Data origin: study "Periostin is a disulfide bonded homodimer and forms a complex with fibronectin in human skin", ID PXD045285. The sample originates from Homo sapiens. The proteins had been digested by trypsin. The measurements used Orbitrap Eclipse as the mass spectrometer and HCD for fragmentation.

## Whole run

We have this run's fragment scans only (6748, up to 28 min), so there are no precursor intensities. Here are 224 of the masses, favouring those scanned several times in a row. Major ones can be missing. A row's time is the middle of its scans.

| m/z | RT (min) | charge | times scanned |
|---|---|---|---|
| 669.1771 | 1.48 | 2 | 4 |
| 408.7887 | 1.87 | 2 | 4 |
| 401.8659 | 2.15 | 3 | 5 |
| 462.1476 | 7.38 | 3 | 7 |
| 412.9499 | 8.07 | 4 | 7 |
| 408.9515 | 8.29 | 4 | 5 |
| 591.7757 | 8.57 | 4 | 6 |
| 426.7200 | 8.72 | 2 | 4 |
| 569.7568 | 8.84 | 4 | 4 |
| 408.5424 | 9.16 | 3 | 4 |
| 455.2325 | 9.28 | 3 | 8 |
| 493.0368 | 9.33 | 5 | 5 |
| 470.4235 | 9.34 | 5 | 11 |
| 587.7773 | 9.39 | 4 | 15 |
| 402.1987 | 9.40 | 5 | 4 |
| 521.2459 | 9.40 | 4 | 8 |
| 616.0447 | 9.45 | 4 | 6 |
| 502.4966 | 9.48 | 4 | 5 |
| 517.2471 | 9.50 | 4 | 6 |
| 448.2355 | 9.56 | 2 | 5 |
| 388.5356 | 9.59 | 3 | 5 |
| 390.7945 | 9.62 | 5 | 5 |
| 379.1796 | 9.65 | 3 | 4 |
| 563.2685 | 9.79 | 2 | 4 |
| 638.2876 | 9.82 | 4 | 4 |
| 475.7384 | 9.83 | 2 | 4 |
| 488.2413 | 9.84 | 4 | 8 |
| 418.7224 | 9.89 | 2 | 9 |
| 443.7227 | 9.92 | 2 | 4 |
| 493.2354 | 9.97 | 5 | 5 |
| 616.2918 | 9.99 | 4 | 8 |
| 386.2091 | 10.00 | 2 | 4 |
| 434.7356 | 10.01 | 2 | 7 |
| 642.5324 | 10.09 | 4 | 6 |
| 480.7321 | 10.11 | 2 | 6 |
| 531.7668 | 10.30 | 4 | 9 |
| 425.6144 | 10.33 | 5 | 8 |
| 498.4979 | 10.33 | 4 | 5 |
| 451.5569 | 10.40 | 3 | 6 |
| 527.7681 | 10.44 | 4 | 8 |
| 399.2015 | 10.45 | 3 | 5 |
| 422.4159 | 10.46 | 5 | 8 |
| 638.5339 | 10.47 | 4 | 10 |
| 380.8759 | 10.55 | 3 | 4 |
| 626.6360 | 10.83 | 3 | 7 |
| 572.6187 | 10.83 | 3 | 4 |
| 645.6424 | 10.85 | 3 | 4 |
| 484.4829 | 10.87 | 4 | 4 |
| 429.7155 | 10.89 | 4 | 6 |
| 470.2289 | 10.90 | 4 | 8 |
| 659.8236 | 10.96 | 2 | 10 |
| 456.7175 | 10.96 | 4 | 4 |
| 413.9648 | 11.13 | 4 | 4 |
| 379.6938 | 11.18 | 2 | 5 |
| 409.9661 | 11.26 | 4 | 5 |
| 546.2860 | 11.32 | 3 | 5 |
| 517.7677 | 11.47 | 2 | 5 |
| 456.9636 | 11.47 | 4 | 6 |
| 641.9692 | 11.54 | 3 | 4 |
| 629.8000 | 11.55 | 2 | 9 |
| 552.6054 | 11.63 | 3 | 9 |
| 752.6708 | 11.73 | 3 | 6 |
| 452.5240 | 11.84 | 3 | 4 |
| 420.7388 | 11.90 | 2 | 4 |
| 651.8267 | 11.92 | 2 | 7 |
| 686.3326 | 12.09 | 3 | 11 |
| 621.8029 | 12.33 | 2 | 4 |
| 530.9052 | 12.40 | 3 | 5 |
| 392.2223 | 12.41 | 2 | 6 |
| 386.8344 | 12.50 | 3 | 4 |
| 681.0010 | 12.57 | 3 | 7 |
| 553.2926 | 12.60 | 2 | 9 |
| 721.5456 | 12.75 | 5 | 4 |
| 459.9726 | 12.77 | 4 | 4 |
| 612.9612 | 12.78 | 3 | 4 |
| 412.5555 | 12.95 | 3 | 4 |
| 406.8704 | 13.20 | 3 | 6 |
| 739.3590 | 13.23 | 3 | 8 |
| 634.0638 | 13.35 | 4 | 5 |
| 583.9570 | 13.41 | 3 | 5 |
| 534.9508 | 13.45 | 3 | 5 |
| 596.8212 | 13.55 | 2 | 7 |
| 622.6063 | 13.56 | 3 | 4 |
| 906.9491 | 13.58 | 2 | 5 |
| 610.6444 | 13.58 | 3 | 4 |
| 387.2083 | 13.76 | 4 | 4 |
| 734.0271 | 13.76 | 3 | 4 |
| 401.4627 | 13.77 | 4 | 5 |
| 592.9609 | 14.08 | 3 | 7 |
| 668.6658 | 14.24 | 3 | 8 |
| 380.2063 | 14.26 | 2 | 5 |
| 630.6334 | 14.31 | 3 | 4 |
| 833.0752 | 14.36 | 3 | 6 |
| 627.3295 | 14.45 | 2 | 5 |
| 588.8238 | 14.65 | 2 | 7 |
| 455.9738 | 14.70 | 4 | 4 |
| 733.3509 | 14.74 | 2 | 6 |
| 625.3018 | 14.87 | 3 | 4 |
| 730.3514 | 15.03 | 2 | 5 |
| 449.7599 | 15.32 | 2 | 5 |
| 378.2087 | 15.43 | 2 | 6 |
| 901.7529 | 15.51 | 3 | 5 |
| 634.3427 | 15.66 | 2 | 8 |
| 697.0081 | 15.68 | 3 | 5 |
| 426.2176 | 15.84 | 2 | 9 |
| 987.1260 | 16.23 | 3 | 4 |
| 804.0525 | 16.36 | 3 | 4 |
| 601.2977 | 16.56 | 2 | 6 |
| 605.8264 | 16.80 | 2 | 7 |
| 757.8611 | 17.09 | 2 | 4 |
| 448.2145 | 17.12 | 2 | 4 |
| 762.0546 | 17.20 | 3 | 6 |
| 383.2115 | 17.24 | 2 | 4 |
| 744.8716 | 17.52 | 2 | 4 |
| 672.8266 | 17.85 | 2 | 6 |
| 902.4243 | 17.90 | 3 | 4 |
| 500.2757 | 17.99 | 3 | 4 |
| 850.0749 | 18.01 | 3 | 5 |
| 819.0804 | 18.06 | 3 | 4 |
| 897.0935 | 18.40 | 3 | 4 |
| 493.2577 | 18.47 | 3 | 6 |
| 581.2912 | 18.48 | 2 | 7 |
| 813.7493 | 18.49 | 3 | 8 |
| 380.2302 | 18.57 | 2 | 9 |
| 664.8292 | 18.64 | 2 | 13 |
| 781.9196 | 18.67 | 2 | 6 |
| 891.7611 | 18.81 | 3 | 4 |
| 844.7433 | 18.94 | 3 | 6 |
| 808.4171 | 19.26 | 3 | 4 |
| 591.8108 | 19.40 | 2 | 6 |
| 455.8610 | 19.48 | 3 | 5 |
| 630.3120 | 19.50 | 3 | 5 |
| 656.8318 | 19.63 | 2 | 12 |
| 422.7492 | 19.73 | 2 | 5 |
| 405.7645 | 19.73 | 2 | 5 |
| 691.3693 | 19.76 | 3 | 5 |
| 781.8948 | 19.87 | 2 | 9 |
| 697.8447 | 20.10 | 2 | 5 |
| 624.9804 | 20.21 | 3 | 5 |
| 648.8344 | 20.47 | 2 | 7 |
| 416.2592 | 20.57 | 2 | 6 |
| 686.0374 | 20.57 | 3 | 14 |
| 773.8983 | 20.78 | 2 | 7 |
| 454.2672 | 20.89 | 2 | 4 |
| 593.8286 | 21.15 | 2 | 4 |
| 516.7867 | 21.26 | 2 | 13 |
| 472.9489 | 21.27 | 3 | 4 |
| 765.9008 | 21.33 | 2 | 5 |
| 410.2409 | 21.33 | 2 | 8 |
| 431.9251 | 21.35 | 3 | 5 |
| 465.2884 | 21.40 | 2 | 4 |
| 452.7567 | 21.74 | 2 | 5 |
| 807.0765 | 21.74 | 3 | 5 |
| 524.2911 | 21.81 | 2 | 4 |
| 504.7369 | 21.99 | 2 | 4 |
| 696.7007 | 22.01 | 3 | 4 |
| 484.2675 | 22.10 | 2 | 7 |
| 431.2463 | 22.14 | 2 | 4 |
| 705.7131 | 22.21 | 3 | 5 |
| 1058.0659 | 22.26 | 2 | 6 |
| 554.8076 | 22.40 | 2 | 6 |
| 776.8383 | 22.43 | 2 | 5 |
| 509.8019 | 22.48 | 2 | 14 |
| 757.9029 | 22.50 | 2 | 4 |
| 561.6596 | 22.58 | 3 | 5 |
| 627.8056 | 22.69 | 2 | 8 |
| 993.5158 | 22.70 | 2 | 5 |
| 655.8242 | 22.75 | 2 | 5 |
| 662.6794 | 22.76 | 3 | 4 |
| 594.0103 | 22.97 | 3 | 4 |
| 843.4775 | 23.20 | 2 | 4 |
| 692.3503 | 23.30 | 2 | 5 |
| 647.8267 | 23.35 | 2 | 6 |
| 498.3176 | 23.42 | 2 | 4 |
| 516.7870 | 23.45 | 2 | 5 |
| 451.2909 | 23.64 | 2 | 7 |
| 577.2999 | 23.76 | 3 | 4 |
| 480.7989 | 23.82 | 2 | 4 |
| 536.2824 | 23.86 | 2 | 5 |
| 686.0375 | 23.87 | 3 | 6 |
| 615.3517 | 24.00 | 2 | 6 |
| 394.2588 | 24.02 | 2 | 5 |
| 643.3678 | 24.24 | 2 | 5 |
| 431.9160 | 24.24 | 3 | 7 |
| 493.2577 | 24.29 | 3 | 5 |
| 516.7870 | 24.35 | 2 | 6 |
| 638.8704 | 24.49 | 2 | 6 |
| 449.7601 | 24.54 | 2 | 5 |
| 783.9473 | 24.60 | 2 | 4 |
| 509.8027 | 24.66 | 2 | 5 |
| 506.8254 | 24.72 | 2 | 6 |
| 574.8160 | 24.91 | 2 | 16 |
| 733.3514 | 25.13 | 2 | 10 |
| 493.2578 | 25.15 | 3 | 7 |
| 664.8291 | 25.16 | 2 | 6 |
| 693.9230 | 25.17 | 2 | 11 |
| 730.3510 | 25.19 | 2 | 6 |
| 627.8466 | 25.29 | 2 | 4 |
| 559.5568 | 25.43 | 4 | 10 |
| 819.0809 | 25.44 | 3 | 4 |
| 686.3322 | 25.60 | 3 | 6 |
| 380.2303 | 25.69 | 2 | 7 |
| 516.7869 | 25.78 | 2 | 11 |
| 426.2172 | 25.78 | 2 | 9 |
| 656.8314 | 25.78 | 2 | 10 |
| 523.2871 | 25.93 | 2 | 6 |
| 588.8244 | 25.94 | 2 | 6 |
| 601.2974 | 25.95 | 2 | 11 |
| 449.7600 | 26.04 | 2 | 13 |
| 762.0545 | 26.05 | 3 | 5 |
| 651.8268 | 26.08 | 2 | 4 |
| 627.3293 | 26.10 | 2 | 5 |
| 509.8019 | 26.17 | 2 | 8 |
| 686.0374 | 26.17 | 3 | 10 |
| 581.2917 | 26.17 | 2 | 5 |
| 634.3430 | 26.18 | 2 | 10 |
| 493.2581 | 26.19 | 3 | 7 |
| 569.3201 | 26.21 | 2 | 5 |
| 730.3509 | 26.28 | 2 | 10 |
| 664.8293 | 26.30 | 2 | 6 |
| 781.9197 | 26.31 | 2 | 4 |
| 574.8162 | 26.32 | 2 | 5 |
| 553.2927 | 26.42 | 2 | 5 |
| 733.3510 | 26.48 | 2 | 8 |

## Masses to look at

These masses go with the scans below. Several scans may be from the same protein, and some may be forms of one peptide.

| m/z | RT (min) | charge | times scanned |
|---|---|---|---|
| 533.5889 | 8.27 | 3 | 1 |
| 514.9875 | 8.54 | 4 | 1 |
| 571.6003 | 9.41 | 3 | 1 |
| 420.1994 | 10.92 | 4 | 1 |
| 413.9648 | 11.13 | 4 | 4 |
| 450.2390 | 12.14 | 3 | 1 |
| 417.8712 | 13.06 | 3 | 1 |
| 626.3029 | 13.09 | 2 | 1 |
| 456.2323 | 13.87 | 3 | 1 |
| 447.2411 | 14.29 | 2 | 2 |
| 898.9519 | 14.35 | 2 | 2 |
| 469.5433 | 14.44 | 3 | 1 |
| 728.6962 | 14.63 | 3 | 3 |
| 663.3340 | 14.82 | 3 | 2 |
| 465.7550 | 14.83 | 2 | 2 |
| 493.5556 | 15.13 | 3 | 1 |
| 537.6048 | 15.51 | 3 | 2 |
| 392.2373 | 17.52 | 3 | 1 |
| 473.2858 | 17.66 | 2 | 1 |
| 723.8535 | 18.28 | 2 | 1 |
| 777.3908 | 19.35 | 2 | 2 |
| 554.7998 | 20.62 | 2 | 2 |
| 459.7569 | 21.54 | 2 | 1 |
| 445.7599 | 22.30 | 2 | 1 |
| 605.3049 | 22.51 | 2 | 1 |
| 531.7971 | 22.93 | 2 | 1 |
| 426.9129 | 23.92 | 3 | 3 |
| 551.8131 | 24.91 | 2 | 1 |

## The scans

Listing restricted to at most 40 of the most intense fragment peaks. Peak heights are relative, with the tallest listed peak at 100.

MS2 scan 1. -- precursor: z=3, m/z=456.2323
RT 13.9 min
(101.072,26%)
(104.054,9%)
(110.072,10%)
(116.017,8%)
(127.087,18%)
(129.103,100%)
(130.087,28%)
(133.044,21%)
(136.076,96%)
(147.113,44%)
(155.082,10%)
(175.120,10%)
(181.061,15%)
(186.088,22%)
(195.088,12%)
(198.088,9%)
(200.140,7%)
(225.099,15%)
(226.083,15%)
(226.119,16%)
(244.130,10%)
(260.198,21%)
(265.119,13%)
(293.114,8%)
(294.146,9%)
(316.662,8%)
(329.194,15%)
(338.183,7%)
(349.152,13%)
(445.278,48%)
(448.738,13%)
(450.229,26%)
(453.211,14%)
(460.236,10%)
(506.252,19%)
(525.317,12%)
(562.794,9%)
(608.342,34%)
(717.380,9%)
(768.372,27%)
Putative peptide: QNLDKC(+57.02)YGQIK (secure)
From: Desmoplakin (DSP, P15924)
Explained peaks:
- a1, 101.072
- y1-H2O, 129.103
- y1-NH3, 130.087
- immonium C(cam), 133.044
- immonium Y, 136.076
- y1, 147.113
- internal-GQ, 186.088
- b2-H2O, 225.099
- b2-NH3, 226.083
- internal-DK, 244.130
- y2, 260.198
- b3-H2O, 338.183
- internal-YGQ, 349.152
- y4, 445.278
- y7++, 448.738
- prec-H2O+++, 450.229
- b4-H2O, 453.211
- y8++, 506.252
- y9++, 562.794
- y5, 608.342
- y6, 768.372

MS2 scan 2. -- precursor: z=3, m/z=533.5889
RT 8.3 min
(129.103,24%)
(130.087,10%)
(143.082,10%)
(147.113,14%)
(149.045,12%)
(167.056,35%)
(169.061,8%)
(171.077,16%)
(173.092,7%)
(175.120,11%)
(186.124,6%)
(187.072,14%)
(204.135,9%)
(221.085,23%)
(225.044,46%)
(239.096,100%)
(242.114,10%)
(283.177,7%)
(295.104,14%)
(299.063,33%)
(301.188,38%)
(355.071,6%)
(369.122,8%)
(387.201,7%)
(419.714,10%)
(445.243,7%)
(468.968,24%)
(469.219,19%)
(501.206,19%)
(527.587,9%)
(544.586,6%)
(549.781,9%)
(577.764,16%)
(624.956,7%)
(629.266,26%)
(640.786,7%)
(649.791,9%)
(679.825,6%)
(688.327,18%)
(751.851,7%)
Putative peptide: GDRGDAGPK(+57.02)GADGSPGK (uncertain)
From: Collagen alpha-1(I) chain (COL1A1, P02452), if the peptide is right
Explained peaks:
- y1-H2O, 129.103
- y1-NH3, 130.087
- y1, 147.113
- y2-H2O, 186.124
- y2, 204.135
- internal-GSP, 242.114
- y3-H2O, 283.177
- y3, 301.188
- y5, 445.243
- b5, 501.206
- prec-H2O+++, 527.587
- y12++, 549.781
- b12++, 577.764
- b7, 629.266
- b14-H2O++, 640.786
- b14++, 649.791
- y8, 688.327

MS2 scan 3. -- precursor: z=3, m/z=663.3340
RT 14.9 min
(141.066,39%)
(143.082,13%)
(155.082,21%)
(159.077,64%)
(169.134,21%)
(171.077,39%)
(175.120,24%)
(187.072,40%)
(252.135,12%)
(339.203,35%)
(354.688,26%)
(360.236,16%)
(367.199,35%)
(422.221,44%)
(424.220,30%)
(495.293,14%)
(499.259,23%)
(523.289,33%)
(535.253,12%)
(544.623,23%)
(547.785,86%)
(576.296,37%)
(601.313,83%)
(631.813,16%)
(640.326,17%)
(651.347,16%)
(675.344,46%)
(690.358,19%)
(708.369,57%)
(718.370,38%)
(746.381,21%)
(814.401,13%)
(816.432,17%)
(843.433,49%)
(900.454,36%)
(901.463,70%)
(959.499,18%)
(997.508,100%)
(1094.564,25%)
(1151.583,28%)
Putative peptide: GEP(+15.99)GPVGVQGPPGPAGEEGKR (favoured)
From: Collagen alpha-1(I) chain (COL1A1, P02452), if the peptide is right
Explained peaks:
- internal-P(+15.99)G-CO, 143.082
- internal-GP, 155.082
- a2, 159.077
- internal-P(+15.99)G, 171.077
- y1, 175.120
- b2, 187.072
- internal-GPP, 252.135
- y3, 360.236
- internal-P(+15.99)GPV, 367.199
- y8++, 422.221
- internal-P(+15.99)GPVG, 424.220
- y10++, 499.259
- internal-P(+15.99)GPVGV, 523.289
- b6-H2O, 535.253
- y11++, 547.785
- y12++, 576.296
- y19+++, 601.313
- y13-NH3++, 631.813
- y13++, 640.326
- y6, 675.344
- y15++, 718.370
- y7, 746.381
- y17++, 816.432
- y8, 843.433
- y9, 900.454
- y19++, 901.463
- y10, 997.508
- y11, 1094.564
- y12, 1151.583

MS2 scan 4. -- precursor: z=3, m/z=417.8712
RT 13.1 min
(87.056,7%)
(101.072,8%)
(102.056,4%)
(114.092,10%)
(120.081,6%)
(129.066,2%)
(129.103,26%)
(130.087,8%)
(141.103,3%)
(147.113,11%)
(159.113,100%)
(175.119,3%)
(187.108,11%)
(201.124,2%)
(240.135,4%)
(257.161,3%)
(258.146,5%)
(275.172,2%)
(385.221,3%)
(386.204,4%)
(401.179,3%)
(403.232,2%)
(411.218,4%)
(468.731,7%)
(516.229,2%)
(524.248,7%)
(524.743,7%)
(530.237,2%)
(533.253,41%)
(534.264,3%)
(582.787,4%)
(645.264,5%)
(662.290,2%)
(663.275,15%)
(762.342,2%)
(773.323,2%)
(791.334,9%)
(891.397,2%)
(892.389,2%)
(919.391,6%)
Putative peptide: SVEDRFDQQK (secure)
From: Desmoplakin (DSP, P15924)
Explained peaks:
- immonium Q, 101.072
- immonium E, 102.056
- immonium F, 120.081
- y1-H2O, 129.103
- y1-NH3, 130.087
- y1, 147.113
- a2, 159.113
- b2, 187.108
- y2-H2O, 257.161
- y2-NH3, 258.146
- y2, 275.172
- y3-H2O, 385.221
- y3-NH3, 386.204
- internal-EDR, 401.179
- y3, 403.232
- y6++, 411.218
- y7++, 468.731
- y8-H2O++, 524.248
- y8-NH3++, 524.743
- y8++, 533.253
- y9++, 582.787

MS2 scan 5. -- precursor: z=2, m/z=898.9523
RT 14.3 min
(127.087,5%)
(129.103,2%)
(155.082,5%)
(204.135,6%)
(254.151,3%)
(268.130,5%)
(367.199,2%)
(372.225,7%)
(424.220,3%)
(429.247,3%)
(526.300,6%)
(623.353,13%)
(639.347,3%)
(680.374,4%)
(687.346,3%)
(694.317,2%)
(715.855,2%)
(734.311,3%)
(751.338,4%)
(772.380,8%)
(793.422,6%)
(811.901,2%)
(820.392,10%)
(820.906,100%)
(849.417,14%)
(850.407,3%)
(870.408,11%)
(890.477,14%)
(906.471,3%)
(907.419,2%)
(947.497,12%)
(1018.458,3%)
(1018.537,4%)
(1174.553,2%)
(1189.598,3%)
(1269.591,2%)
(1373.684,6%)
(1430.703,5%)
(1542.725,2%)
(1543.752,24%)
Putative peptide: VGPP(+15.99)GPSGNAGPP(+15.99)GPPGPAGK (probable)
From: Collagen alpha-1(I) chain (COL1A1, P02452)
Explained peaks:
- internal-GP-CO, 127.087
- a2, 129.103
- internal-GP, 155.082
- y2, 204.135
- b3, 254.151
- internal-GPP(+15.99), 268.130
- b4, 367.199
- y4, 372.225
- b5, 424.220
- y5, 429.247
- y6, 526.300
- y7, 623.353
- y8, 680.374
- y16++, 687.346
- y17++, 715.855
- y18++, 772.380
- y9, 793.422
- y19-H2O++, 811.901
- y19++, 820.906
- y20++, 849.417
- b10, 850.407
- y10, 890.477
- y11, 947.497
- y12, 1018.537
- b14, 1174.553
- y14, 1189.598
- y16, 1373.684
- y17, 1430.703
- y18, 1543.752

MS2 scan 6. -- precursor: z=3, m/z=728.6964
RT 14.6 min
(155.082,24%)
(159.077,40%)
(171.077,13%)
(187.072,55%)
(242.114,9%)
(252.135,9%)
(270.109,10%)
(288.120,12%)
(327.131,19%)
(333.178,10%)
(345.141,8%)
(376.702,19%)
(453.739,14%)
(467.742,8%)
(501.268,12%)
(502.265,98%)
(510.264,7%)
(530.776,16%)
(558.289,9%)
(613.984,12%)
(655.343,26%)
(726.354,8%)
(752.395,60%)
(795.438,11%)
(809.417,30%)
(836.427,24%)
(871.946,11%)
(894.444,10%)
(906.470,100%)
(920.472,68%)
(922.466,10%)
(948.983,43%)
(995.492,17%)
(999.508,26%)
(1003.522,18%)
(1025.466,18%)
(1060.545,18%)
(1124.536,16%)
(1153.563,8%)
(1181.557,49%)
Putative peptide: GETGPAGRP(+15.99)GEVGPPGPPGPAGEK (favoured)
From: Collagen alpha-1(I) chain (COL1A1, P02452), if the peptide is right
Explained peaks:
- internal-GP, 155.082
- a2, 159.077
- internal-P(+15.99)G, 171.077
- b2, 187.072
- internal-GPP, 252.135
- b3-H2O, 270.109
- b3, 288.120
- b4-H2O, 327.131
- y3, 333.178
- b4, 345.141
- y8++, 376.702
- y10++, 453.739
- y5, 501.268
- y11++, 502.265
- y12++, 530.776
- y6, 558.289
- y7, 655.343
- b8, 726.354
- y8, 752.395
- y9, 809.417
- y18++, 836.427
- y19++, 871.946
- y10, 906.470
- y20++, 920.472
- y21++, 948.983
- y22++, 999.508
- y11, 1003.522
- b11, 1025.466
- y12, 1060.545
- b12, 1124.536
- a13, 1153.563
- b13, 1181.557

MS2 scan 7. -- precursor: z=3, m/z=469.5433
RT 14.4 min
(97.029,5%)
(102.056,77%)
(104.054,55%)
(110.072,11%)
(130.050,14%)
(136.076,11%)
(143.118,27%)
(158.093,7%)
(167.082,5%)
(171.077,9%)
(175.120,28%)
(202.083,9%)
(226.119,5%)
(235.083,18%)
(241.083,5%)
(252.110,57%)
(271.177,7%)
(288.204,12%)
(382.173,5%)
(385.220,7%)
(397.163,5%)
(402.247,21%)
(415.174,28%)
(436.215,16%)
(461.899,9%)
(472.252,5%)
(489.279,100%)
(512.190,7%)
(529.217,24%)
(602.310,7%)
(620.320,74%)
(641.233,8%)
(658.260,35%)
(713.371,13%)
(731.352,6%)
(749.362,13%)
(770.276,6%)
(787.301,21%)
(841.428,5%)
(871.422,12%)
Putative peptide: NHYNEEMSNLR (secure)
From: Desmoplakin (DSP, P15924)
Explained peaks:
- immonium E, 102.056
- immonium M, 104.054
- immonium H, 110.072
- immonium Y, 136.076
- y1-NH3, 158.093
- y1, 175.120
- internal-SN, 202.083
- b2-NH3, 235.083
- b2, 252.110
- y2-NH3, 271.177
- y2, 288.204
- y3-NH3, 385.220
- b3-H2O, 397.163
- y3, 402.247
- b3, 415.174
- y4-NH3, 472.252
- y4, 489.279
- b4-NH3, 512.190
- b4, 529.217
- y5-H2O, 602.310
- y5, 620.320
- b5-NH3, 641.233
- b5, 658.260
- y6-H2O, 731.352
- y6, 749.362
- b6-NH3, 770.276
- b6, 787.301

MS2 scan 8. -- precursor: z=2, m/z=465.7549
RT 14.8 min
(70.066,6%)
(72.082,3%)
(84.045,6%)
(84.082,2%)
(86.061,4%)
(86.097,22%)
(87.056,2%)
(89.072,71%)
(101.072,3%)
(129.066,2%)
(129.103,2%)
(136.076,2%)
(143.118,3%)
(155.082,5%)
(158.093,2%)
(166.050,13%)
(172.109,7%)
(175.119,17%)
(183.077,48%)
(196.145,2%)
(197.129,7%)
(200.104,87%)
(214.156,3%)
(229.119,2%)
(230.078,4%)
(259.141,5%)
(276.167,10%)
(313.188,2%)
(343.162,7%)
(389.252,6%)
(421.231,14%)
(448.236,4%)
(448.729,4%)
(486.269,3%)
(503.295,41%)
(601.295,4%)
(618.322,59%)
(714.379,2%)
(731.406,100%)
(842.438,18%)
Putative peptide: AQIDNLTR (secure)
From: Desmoplakin (DSP, P15924)
Explained peaks:
- immonium Q-NH3, 84.045
- immonium L/I, 86.097
- immonium N, 87.056
- immonium Q, 101.072
- y1-NH3, 158.093
- a2, 172.109
- y1, 175.119
- b2-NH3, 183.077
- b2, 200.104
- internal-ID, 229.119
- internal-DN, 230.078
- y2-NH3, 259.141
- y2, 276.167
- b3, 313.188
- internal-IDN, 343.162
- y3, 389.252
- y7-H2O++, 421.231
- y4-NH3, 486.269
- y4, 503.295
- y5-NH3, 601.295
- y5, 618.322
- y6-NH3, 714.379
- y6, 731.406
- y7-NH3, 842.438

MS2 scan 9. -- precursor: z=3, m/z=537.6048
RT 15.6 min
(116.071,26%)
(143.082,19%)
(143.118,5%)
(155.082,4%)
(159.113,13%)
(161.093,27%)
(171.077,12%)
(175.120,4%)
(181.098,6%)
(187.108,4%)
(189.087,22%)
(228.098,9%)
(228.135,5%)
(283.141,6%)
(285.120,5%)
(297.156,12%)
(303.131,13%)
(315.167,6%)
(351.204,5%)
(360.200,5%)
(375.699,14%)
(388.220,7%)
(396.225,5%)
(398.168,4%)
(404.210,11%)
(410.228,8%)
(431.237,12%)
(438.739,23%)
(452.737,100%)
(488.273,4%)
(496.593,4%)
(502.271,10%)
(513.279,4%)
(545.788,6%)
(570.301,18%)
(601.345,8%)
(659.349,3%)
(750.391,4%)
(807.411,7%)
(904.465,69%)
Putative peptide: unassigned

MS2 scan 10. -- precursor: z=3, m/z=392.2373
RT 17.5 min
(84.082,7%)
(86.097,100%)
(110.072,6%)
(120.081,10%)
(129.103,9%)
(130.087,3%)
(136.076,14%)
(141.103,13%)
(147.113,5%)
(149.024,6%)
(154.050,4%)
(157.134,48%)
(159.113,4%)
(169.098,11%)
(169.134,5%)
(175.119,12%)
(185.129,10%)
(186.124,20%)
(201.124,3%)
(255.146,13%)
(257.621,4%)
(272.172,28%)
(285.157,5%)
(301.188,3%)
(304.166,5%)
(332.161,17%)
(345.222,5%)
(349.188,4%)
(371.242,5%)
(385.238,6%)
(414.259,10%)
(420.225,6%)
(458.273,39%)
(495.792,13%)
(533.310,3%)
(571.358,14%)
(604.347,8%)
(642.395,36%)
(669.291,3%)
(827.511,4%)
Putative peptide: ALYK(+57.02)AISVPR (probable)
From: Desmoplakin (DSP, P15924)
Explained peaks:
- immonium L/I, 86.097
- immonium Y, 136.076
- a2, 157.134
- y1, 175.119
- b2, 185.129
- y3++, 186.124
- internal-IS, 201.124
- y2-NH3, 255.146
- y2, 272.172
- internal-YK(+57.02), 349.188
- y3, 371.242
- y7++, 414.259
- internal-YK(+57.02)A, 420.225
- y4, 458.273
- y8++, 495.792
- b4, 533.310
- y5, 571.358
- b5, 604.347
- y6, 642.395
- y7, 827.511

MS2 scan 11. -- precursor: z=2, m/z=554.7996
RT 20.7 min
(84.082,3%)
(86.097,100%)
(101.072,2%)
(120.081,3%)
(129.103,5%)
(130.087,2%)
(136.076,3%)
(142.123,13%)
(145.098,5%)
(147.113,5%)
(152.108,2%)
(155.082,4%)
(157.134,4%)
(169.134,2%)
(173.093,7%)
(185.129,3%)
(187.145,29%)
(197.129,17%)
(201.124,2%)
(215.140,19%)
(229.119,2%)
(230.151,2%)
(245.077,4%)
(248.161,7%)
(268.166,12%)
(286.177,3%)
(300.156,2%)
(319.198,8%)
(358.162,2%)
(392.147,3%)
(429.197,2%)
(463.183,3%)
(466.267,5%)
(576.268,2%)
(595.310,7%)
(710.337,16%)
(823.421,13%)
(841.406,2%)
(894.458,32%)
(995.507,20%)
Putative peptide: ITALDEFATK (secure)
From: Spectrin alpha chain, non-erythrocytic 1 (SPTAN1, Q13813)
Explained peaks:
- immonium K-NH3, 84.082
- immonium L/I, 86.097
- immonium F, 120.081
- y1-H2O, 129.103
- y1-NH3, 130.087
- internal-TA-CO, 145.098
- y1, 147.113
- internal-TA-H2O, 155.082
- internal-AL-CO, 157.134
- internal-TA, 173.093
- internal-AL, 185.129
- a2, 187.145
- b2-H2O, 197.129
- internal-LD-CO, 201.124
- b2, 215.140
- internal-LD, 229.119
- y2-H2O, 230.151
- internal-DE, 245.077
- y2, 248.161
- b3-H2O, 268.166
- b3, 286.177
- internal-ALD, 300.156
- y3, 319.198
- internal-LDE, 358.162
- internal-DEF, 392.147
- internal-ALDE, 429.197
- internal-DEFA, 463.183
- y4, 466.267
- y5, 595.310
- y6, 710.337
- y7, 823.421
- y8, 894.458
- y9, 995.507

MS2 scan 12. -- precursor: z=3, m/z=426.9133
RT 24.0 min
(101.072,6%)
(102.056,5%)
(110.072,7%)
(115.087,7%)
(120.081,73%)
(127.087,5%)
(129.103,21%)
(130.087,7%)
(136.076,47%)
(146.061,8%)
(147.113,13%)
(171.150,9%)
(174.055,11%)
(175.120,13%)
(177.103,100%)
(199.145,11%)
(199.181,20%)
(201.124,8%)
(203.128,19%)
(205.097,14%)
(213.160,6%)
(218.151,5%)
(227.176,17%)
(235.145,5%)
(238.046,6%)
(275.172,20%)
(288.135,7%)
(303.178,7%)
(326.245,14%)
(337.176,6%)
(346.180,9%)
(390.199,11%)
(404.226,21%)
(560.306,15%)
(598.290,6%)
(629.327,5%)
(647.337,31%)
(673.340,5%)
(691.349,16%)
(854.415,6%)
Putative peptide: LLVVYPW(+3.99)TQR (probable)
From: Hemoglobin subunit beta (HBB, P68871) (or a close relative)
Explained peaks:
- immonium Q, 101.072
- immonium Y, 136.076
- y1, 175.120
- a2, 199.181
- b2, 227.176
- y2, 303.178
- b3, 326.245
- y5-H2O++, 337.176
- y5++, 346.180
- y3, 404.226
- y5-H2O, 673.340
- y5, 691.349
- y6, 854.415

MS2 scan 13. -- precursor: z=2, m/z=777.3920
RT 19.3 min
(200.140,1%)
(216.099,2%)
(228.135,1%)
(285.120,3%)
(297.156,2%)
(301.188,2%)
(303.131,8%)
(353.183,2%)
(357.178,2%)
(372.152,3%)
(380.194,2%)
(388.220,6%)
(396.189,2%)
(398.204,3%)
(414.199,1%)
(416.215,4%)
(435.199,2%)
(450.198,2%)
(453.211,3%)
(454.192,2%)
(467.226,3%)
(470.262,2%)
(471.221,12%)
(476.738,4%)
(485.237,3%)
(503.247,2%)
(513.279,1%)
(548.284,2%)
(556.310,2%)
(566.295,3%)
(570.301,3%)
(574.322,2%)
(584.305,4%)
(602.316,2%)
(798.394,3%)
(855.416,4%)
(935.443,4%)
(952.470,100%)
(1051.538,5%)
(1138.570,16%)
Putative peptide: STGGISVPGPMGPSGPR (secure)
From: Collagen alpha-1(I) chain (COL1A1, P02452)
Explained peaks:
- internal-TGG, 216.099
- internal-GGI, 228.135
- b4-H2O, 285.120
- b4, 303.131
- a5, 388.220
- b5-H2O, 398.204
- b5, 416.215
- y10++, 476.738
- b6-H2O, 485.237
- b6, 503.247
- y5, 513.279
- y6, 570.301
- a7, 574.322
- b7-H2O, 584.305
- b7, 602.316
- y8, 798.394
- y9, 855.416
- y10-NH3, 935.443
- y10, 952.470
- y11, 1051.538

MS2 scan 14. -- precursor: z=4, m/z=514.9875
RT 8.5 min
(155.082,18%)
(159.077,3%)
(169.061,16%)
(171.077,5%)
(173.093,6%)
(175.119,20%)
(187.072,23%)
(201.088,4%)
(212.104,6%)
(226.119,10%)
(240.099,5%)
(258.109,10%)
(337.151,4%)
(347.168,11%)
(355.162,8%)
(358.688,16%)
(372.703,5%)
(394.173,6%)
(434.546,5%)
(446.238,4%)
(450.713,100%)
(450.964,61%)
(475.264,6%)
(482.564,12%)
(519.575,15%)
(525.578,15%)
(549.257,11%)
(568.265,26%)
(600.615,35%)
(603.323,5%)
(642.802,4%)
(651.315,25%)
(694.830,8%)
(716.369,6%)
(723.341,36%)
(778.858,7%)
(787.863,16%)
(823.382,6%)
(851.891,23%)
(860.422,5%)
Putative peptide: EGAPGAEGSP(+15.99)GRDGSP(+15.99)GAKGDR (favoured)
From: Collagen alpha-1(I) chain (COL1A1, P02452), if the peptide is right
Explained peaks:
- internal-PG, 155.082
- a2, 159.077
- b2-H2O, 169.061
- internal-P(+15.99)G, 171.077
- internal-AE-CO, 173.093
- y1, 175.119
- b2, 187.072
- internal-AE, 201.088
- internal-GAP, 226.119
- b3-H2O, 240.099
- b3, 258.109
- b4-H2O, 337.151
- y3, 347.168
- b4, 355.162
- y7++, 358.688
- b5-H2O, 394.173
- y13+++, 434.546
- y19++++, 450.713
- y19++++ iso1, 450.964
- y4, 475.264
- y15+++, 482.564
- y16+++, 525.578
- y17+++, 549.257
- y18+++, 568.265
- y19+++, 600.615
- y6, 603.323
- y13-NH3++, 642.802
- y13++, 651.315
- y14++, 694.830
- y7, 716.369
- y15++, 723.341
- y16-H2O++, 778.858
- y16++, 787.863
- y17++, 823.382
- y18++, 851.891
- y9, 860.422

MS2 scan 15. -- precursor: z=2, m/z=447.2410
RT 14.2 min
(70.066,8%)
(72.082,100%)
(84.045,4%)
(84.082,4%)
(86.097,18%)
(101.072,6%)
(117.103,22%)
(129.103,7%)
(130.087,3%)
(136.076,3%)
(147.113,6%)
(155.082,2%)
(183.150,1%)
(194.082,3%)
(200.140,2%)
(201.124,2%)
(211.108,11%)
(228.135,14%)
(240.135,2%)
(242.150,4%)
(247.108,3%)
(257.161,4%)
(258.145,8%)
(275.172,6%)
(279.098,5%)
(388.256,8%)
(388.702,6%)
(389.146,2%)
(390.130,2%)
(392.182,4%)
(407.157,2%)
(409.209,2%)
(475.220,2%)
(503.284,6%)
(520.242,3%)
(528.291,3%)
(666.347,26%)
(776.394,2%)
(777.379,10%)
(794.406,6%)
Putative peptide: VQYDLQK (secure)
From: Desmoplakin (DSP, P15924)
Explained peaks:
- immonium V, 72.082
- immonium Q-NH3, 84.045
- immonium K-NH3, 84.082
- immonium L/I, 86.097
- immonium Q, 101.072
- y1-H2O, 129.103
- y1-NH3, 130.087
- immonium Y, 136.076
- y1, 147.113
- a2, 200.140
- b2-NH3, 211.108
- b2, 228.135
- internal-LQ, 242.150
- y2-H2O, 257.161
- y2-NH3, 258.145
- y2, 275.172
- internal-YD, 279.098
- y3, 388.256
- y6-H2O++, 388.702
- internal-YDL, 392.182
- internal-QYD, 407.157
- y4, 503.284
- internal-QYDL, 520.242
- y5, 666.347
- y6-H2O, 776.394
- y6-NH3, 777.379
- y6, 794.406

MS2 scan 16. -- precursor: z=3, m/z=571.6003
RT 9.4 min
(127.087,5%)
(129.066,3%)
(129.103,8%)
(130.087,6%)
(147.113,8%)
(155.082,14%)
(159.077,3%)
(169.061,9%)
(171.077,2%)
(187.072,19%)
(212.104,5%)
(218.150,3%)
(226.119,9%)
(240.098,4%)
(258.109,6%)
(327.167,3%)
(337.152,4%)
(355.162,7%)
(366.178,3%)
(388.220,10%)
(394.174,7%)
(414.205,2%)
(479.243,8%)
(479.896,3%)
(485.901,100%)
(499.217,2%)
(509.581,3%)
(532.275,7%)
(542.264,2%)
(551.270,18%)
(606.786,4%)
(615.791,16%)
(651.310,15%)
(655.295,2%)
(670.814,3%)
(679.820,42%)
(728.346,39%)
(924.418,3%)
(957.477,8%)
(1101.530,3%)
Putative peptide: EGAPGAEGSPGRDGSP(+15.99)GAK (favoured)
From: Collagen alpha-1(I) chain (COL1A1, P02452), if the peptide is right
Explained peaks:
- internal-PG-CO, 127.087
- internal-GA, 129.066
- y1-H2O, 129.103
- y1-NH3, 130.087
- y1, 147.113
- internal-PG, 155.082
- a2, 159.077
- b2-H2O, 169.061
- internal-P(+15.99)G, 171.077
- b2, 187.072
- y2, 218.150
- internal-GAP, 226.119
- b3-H2O, 240.098
- b3, 258.109
- a4, 327.167
- b4-H2O, 337.152
- b4, 355.162
- y4, 388.220
- b5-H2O, 394.174
- y10++, 479.243
- y16+++, 485.901
- internal-PGAEGS, 499.217
- y17+++, 509.581
- y6, 532.275
- y12-H2O++, 542.264
- y12++, 551.270
- y13-H2O++, 606.786
- y13++, 615.791
- y14++, 651.310
- y15-H2O++, 670.814
- y15++, 679.820
- y16++, 728.346
- y10, 957.477
- y12, 1101.530

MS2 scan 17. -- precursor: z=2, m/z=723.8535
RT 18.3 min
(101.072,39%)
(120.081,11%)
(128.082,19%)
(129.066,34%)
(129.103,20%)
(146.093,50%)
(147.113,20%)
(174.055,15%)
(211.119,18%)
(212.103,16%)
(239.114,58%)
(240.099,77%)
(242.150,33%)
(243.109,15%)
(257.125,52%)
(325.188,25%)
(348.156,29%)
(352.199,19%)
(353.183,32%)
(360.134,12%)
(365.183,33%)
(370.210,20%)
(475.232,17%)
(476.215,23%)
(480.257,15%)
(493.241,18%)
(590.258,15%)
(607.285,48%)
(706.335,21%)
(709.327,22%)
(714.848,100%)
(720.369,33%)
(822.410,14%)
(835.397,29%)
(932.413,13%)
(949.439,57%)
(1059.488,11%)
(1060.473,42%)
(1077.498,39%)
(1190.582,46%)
Putative peptide: QQIQNDLNQW(+31.99)K (probable)
From: Desmoplakin (DSP, P15924)
Explained peaks:
- a1, 101.072
- y1-H2O, 129.103
- y1, 147.113
- b2-H2O, 239.114
- b2-NH3, 240.099
- internal-QI, 242.150
- internal-QN, 243.109
- b2, 257.125
- y2-NH3, 348.156
- b3-H2O, 352.199
- b3-NH3, 353.183
- y2, 365.183
- b3, 370.210
- y3-H2O, 475.232
- y3-NH3, 476.215
- b4-H2O, 480.257
- y3, 493.241
- y4-NH3, 590.258
- y4, 607.285
- b6-H2O, 709.327
- prec-H2O++, 714.848
- y5, 720.369
- b7-H2O, 822.410
- y6, 835.397
- y7-NH3, 932.413
- y7, 949.439
- y8-H2O, 1059.488
- y8-NH3, 1060.473
- y8, 1077.498
- y9, 1190.582

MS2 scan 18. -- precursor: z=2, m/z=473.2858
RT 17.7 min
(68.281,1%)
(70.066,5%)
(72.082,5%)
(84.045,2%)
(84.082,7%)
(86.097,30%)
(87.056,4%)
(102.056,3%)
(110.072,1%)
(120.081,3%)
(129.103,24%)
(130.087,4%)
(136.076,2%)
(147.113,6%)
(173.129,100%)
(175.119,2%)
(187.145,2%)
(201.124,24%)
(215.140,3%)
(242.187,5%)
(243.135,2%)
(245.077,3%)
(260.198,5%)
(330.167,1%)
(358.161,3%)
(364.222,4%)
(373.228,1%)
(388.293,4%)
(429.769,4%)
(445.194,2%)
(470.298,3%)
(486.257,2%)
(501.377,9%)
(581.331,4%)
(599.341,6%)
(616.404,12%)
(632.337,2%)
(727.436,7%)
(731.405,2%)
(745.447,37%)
Putative peptide: SLEDLKLK (secure)
From: Desmoplakin (DSP, P15924) (or a close relative)
Explained peaks:
- immonium E-H2O, 84.045
- immonium K-NH3, 84.082
- immonium L/I, 86.097
- immonium E, 102.056
- y1-H2O, 129.103
- y1-NH3, 130.087
- y1, 147.113
- a2, 173.129
- b2, 201.124
- internal-LE-CO, 215.140
- y2-H2O, 242.187
- internal-LE, 243.135
- internal-ED, 245.077
- y2, 260.198
- b3, 330.167
- internal-LED, 358.161
- y6-H2O++, 364.222
- y6++, 373.228
- y3, 388.293
- y7++, 429.769
- b4, 445.194
- internal-DLKL, 470.298
- internal-EDLK, 486.257
- y4, 501.377
- y5, 616.404
- y6-H2O, 727.436
- y6, 745.447

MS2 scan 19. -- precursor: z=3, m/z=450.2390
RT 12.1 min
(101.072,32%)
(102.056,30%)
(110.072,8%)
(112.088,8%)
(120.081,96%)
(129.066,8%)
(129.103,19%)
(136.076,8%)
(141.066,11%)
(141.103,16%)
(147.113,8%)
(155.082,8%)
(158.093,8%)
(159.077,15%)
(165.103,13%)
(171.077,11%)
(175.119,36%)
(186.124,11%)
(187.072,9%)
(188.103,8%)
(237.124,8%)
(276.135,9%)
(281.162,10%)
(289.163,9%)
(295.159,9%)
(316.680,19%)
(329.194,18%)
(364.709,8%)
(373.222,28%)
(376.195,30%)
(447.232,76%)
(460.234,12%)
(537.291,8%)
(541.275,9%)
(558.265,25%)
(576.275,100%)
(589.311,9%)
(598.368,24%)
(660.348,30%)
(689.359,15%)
Putative peptide: FQK(+57.02)QALEASNR (favoured)
From: Desmoplakin (DSP, P15924), if the peptide is right
Explained peaks:
- immonium Q, 101.072
- immonium E, 102.056
- immonium R-NH3, 112.088
- immonium F, 120.081
- internal-AS-H2O, 141.066
- y1-NH3, 158.093
- internal-AS, 159.077
- y1, 175.119
- b2, 276.135
- y2, 289.163
- b4++, 295.159
- y3, 376.195
- y4, 447.232
- y9++, 537.291
- y5-H2O, 558.265
- y5, 576.275
- b4, 589.311
- b5, 660.348
- y6, 689.359

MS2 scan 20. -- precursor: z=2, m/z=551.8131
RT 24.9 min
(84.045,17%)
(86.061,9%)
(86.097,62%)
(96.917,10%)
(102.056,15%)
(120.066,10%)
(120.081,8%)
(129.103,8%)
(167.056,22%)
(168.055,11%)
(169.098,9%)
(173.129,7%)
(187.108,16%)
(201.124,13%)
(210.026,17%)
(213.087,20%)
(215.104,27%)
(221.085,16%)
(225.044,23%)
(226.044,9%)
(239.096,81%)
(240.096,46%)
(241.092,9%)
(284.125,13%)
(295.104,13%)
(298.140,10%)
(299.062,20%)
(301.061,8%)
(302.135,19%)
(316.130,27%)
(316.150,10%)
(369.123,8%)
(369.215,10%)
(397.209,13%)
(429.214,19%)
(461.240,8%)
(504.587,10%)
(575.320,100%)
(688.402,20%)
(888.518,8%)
Putative peptide: VDSLIPW(+31.99)IK (probable)
From: Microtubule-actin cross-linking factor 1, isoforms 1/2/3/4/5 (MACF1, Q9UPN3)
Explained peaks:
- immonium L/I, 86.097
- y1-H2O, 129.103
- a2, 187.108
- b2, 215.104
- b3-H2O, 284.125
- internal-DSL-H2O, 298.140
- b3, 302.135
- internal-DSL, 316.150
- b4-H2O, 397.209
- internal-IPW(+31.99), 429.214
- y3-NH3, 461.240
- y4, 575.320
- y5, 688.402
- y7, 888.518

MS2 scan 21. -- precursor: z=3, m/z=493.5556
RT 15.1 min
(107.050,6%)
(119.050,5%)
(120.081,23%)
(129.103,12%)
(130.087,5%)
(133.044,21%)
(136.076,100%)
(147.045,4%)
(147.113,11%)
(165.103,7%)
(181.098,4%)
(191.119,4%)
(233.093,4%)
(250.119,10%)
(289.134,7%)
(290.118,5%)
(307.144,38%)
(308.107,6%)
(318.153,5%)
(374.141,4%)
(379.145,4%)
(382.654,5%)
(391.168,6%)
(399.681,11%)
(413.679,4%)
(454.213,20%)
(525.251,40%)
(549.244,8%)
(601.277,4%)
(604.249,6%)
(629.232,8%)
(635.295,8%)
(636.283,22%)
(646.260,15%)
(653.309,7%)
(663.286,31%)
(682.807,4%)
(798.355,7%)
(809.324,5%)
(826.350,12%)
Putative peptide: NYRDNYQAFC(+57.02)K (secure)
From: Desmoplakin (DSP, P15924)
Explained peaks:
- immonium F, 120.081
- y1-H2O, 129.103
- y1-NH3, 130.087
- immonium C(cam), 133.044
- immonium Y, 136.076
- y1, 147.113
- a2, 250.119
- y2-H2O, 289.134
- y2-NH3, 290.118
- y2, 307.144
- internal-FC(+57.02), 308.107
- internal-AFC(+57.02), 379.145
- b6++, 413.679
- y3, 454.213
- y4, 525.251
- b4, 549.244
- y9++, 601.277
- a5, 635.295
- y5-NH3, 636.283
- b5-NH3, 646.260
- y5, 653.309
- b5, 663.286
- y10++, 682.807
- a6, 798.355
- b6-NH3, 809.324
- b6, 826.350

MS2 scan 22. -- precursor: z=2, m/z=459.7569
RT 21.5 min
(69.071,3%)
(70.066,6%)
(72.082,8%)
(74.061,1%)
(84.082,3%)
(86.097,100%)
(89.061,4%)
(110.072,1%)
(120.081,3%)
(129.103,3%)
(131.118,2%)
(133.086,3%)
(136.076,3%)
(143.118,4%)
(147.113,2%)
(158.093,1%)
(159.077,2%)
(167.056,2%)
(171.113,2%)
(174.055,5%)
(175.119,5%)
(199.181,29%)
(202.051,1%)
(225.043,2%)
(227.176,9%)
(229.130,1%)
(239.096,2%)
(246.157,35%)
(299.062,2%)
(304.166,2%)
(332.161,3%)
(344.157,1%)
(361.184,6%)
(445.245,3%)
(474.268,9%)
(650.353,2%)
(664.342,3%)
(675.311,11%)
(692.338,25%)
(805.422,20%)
Putative peptide: ILW(+31.99)IDAR (probable)
From: Prolow-density lipoprotein receptor-related protein 1 (LRP1, Q07954)
Explained peaks:
- immonium L/I, 86.097
- y1-NH3, 158.093
- y1, 175.119
- a2, 199.181
- b2, 227.176
- y2-NH3, 229.130
- y2, 246.157
- internal-LW(+31.99)-CO, 304.166
- internal-LW(+31.99), 332.161
- y3-NH3, 344.157
- y3, 361.184
- b3, 445.245
- y4, 474.268
- y5-NH3, 675.311
- y5, 692.338
- y6, 805.422

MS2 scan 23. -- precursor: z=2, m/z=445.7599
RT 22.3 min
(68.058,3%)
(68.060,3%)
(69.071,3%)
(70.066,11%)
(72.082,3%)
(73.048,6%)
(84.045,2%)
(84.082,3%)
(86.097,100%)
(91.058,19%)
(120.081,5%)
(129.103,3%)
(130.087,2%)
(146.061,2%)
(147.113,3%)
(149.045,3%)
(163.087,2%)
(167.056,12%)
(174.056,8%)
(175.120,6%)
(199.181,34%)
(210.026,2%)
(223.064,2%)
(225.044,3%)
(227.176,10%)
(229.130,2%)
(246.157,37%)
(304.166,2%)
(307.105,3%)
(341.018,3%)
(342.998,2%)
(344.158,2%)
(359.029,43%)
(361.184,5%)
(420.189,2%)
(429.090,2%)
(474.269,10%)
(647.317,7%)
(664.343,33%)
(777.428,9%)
Compared with scan 22, this peptide measures about 27.99 Da lighter. The peaks in common include that scan's b2, y1, y2, y3 and y4. Moved by the same mass: that scan's y5 to 664.343, y6 to 777.428.
Putative peptide: ILW(+3.99)IDAR (probable)
From: Prolow-density lipoprotein receptor-related protein 1 (LRP1, Q07954)
Explained peaks:
- immonium L/I, 86.097
- y1, 175.120
- a2, 199.181
- b2, 227.176
- y2-NH3, 229.130
- y2, 246.157
- internal-LW(+3.99), 304.166
- y3-NH3, 344.158
- y3, 361.184
- y4, 474.269
- y5-NH3, 647.317
- y5, 664.343
- y6, 777.428

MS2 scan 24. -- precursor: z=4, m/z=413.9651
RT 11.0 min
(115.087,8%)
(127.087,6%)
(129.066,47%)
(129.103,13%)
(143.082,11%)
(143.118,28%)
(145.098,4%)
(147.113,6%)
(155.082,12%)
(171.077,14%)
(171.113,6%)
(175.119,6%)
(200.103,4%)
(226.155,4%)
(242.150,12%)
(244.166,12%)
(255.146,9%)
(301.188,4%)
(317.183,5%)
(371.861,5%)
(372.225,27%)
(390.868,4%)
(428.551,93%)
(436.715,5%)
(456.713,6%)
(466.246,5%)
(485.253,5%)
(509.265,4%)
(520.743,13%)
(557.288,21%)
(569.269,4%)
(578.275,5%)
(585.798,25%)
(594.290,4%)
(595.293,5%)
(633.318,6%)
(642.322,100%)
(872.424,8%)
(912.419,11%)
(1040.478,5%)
Putative peptide: GAAGLP(+15.99)GP(+15.99)KGDRGDAGPK (favoured)
From: Collagen alpha-1(I) chain (COL1A1, P02452), if the peptide is right
Explained peaks:
- internal-AA-CO, 115.087
- internal-GP-CO, 127.087
- b2, 129.066
- y1-H2O, 129.103
- internal-AA, 143.082
- internal-GL-CO, 143.118
- y1, 147.113
- internal-GP, 155.082
- internal-P(+15.99)G, 171.077
- internal-GL, 171.113
- b3, 200.103
- y2-H2O, 226.155
- internal-P(+15.99)K, 242.150
- y2, 244.166
- y3, 301.188
- y11+++, 371.861
- y4, 372.225
- y12+++, 390.868
- y13+++, 428.551
- y9++, 436.715
- y14+++, 466.246
- y15+++, 485.253
- y11++, 557.288
- y12++, 585.798
- y13-H2O++, 633.318
- y13++, 642.322
- y9, 872.424

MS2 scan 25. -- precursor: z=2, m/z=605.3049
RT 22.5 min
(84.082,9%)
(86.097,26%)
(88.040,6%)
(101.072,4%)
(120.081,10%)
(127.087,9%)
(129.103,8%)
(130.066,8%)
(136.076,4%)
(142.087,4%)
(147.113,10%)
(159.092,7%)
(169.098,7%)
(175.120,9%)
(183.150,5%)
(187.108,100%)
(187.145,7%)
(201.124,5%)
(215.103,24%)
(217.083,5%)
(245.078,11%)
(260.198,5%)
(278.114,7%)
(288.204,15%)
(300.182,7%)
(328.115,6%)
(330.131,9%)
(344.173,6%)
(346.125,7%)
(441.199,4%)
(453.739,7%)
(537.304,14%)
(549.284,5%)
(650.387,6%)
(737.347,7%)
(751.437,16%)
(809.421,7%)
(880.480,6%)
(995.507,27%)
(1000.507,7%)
Putative peptide: DVDETISW(+3.99)IK (probable)
From: Spectrin alpha chain, non-erythrocytic 1 (SPTAN1, Q13813)
Explained peaks:
- immonium K-NH3, 84.082
- immonium L/I, 86.097
- a1, 88.040
- y1-H2O, 129.103
- y1, 147.113
- immonium W, 159.092
- a2, 187.108
- internal-IS, 201.124
- b2, 215.103
- internal-DE-CO, 217.083
- internal-DE, 245.078
- y2, 260.198
- internal-SW(+3.99), 278.114
- internal-DET-H2O, 328.115
- b3, 330.131
- internal-DET, 346.125
- y4, 537.304
- y5, 650.387
- y6, 751.437
- y7, 880.480
- y8, 995.507

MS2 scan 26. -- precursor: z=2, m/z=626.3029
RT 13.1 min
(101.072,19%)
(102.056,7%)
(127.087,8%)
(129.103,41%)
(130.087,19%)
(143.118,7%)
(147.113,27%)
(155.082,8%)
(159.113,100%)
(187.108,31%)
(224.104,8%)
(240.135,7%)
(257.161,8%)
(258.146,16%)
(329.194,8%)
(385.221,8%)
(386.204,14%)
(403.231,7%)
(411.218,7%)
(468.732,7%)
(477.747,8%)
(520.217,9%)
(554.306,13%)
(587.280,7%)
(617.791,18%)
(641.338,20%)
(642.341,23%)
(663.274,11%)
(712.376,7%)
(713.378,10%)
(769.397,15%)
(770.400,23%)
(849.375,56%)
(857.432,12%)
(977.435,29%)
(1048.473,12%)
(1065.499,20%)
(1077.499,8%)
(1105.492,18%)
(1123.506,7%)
The same neutral mass as scan 4, at another charge and at about the same time. Recurring here: scan 4's b2, y1, y3, y6++ and y7++.
Putative peptide: SVEDRFDQQK (secure)
From: Desmoplakin (DSP, P15924)
Explained peaks:
- immonium Q, 101.072
- immonium E, 102.056
- y1-H2O, 129.103
- y1-NH3, 130.087
- y1, 147.113
- a2, 159.113
- b2, 187.108
- y2-H2O, 257.161
- y2-NH3, 258.146
- y3-H2O, 385.221
- y3-NH3, 386.204
- y3, 403.231
- y6++, 411.218
- y7++, 468.732
- b5, 587.280
- prec-NH3++, 617.791
- b7, 849.375
- b8, 977.435
- y8-NH3, 1048.473
- y8, 1065.499
- a9, 1077.499
- b9, 1105.492

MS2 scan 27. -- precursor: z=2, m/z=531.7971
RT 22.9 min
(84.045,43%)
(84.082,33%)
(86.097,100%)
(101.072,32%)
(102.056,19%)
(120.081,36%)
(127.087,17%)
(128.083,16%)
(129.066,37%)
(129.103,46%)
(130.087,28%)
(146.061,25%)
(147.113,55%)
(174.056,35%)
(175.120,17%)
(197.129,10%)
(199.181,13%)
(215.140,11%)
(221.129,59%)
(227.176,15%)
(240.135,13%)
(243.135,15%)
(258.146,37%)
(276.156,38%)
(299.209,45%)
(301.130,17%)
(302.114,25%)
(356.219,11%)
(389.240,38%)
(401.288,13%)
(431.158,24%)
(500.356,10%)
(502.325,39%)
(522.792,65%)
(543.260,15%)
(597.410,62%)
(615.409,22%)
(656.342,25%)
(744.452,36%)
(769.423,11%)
Putative peptide: QW(+3.99)ELLLEK (probable)
From: Spectrin alpha chain, non-erythrocytic 1 (SPTAN1, Q13813)
Explained peaks:
- immonium E-H2O, 84.045
- immonium K-NH3, 84.082
- immonium L/I, 86.097
- a1, 101.072
- immonium E, 102.056
- y1-H2O, 129.103
- y1-NH3, 130.087
- y1, 147.113
- internal-LL-CO, 199.181
- internal-EL-CO, 215.140
- internal-LL, 227.176
- internal-EL, 243.135
- y2-H2O, 258.146
- y2, 276.156
- b2-H2O, 301.130
- b2-NH3, 302.114
- internal-ELL, 356.219
- y3, 389.240
- b3-NH3, 431.158
- y4, 502.325
- prec-H2O++, 522.792
- b4-H2O, 543.260
- y5, 615.409
- b5-H2O, 656.342
- y6, 744.452
- b6-H2O, 769.423

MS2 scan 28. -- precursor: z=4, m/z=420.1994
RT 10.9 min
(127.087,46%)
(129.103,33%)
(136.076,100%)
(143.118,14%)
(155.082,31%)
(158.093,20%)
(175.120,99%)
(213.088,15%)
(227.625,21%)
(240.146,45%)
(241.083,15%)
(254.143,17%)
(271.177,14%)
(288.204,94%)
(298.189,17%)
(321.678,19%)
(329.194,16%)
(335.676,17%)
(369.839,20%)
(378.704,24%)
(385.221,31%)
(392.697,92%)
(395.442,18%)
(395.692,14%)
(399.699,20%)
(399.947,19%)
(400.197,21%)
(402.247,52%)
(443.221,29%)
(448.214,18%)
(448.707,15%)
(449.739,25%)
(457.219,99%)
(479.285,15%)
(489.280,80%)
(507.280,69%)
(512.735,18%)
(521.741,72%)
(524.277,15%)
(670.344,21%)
Relative to scan 7, the neutral mass is about 271.16 Da heavier. Shared peaks include that scan's y1, y2, y3 and y4.
Putative peptide: VRNHYNEEM(+15.99)SNLR (secure)
From: Desmoplakin (DSP, P15924)
Explained peaks:
- immonium Y, 136.076
- y1-NH3, 158.093
- y1, 175.120
- b4++, 254.143
- y2-NH3, 271.177
- y2, 288.204
- b5++, 335.676
- y3-NH3, 385.221
- b6++, 392.697
- y3, 402.247
- b7-H2O++, 448.214
- b7-NH3++, 448.707
- b7++, 457.219
- a4, 479.285
- y4, 489.280
- b4, 507.280
- b8-H2O++, 512.735
- b8++, 521.741
- b5, 670.344

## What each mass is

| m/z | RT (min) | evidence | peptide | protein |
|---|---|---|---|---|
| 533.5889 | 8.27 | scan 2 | GDRGDAGPK(+57.02)GADGSPGK (only a guess) | COL1A1, if the peptide is right |
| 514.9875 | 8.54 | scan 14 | EGAPGAEGSP(+15.99)GRDGSP(+15.99)GAKGDR (uncertain) | COL1A1, if the peptide is right |
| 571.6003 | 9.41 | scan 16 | EGAPGAEGSPGRDGSP(+15.99)GAK (uncertain) | COL1A1, if the peptide is right |
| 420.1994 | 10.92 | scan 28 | VRNHYNEEM(+15.99)SNLR | DSP |
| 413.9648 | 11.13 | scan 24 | GAAGLP(+15.99)GP(+15.99)KGDRGDAGPK (uncertain) | COL1A1, if the peptide is right |
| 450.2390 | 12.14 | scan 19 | FQK(+57.02)QALEASNR (uncertain) | DSP, if the peptide is right |
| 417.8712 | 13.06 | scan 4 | SVEDRFDQQK | DSP |
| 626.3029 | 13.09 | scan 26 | SVEDRFDQQK | DSP |
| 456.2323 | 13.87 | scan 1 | QNLDKC(+57.02)YGQIK | DSP |
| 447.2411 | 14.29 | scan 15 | VQYDLQK | DSP |
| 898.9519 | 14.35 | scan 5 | VGPP(+15.99)GPSGNAGPP(+15.99)GPPGPAGK | COL1A1 |
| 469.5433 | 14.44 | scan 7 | NHYNEEMSNLR | DSP |
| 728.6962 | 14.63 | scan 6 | GETGPAGRP(+15.99)GEVGPPGPPGPAGEK (uncertain) | COL1A1, if the peptide is right |
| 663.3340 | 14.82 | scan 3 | GEP(+15.99)GPVGVQGPPGPAGEEGKR (uncertain) | COL1A1, if the peptide is right |
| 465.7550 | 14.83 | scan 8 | AQIDNLTR | DSP |
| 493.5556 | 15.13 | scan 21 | NYRDNYQAFC(+57.02)K | DSP |
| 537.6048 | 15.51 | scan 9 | no label | - |
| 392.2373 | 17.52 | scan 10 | ALYK(+57.02)AISVPR | DSP |
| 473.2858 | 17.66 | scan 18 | SLEDLKLK | DSP (or a close relative) |
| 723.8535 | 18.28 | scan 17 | QQIQNDLNQW(+31.99)K | DSP |
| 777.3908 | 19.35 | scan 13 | STGGISVPGPMGPSGPR | COL1A1 |
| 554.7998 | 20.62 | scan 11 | ITALDEFATK | SPTAN1 |
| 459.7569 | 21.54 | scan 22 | ILW(+31.99)IDAR | LRP1 |
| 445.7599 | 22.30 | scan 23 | ILW(+3.99)IDAR | LRP1 |
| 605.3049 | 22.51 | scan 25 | DVDETISW(+3.99)IK | SPTAN1 |
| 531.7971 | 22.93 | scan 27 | QW(+3.99)ELLLEK | SPTAN1 |
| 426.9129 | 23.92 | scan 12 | LLVVYPW(+3.99)TQR | HBB (or a close relative) |
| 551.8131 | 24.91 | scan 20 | VDSLIPW(+31.99)IK | MACF1 |

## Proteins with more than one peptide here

- Scans 1, 4, 7, 8, 10, 15, 17, 18, 21, 26 and 28: 10 peptides of Desmoplakin (DSP, P15924). These scans cover residues 151-160, 890-900, 1023-1030, 1095-1105, 1127-1136, 1195-1207, 1393-1400, 1510-1516 and 1858-1868 of its 2871 residues. 1 of the peptides could also come from a close relative. Scan 19 may belong here too.
- Scans 5 and 13: 2 peptides of Collagen alpha-1(I) chain (COL1A1, P02452). These scans cover residues 171-187 and 883-903 of its 1464 residues. Scans 2, 3, 6, 14, 16 and 24 may belong here too.
- Scans 11, 25 and 27: 3 peptides of Spectrin alpha chain, non-erythrocytic 1 (SPTAN1, Q13813). These scans cover residues 130-137, 263-272 and 523-532 of its 2472 residues.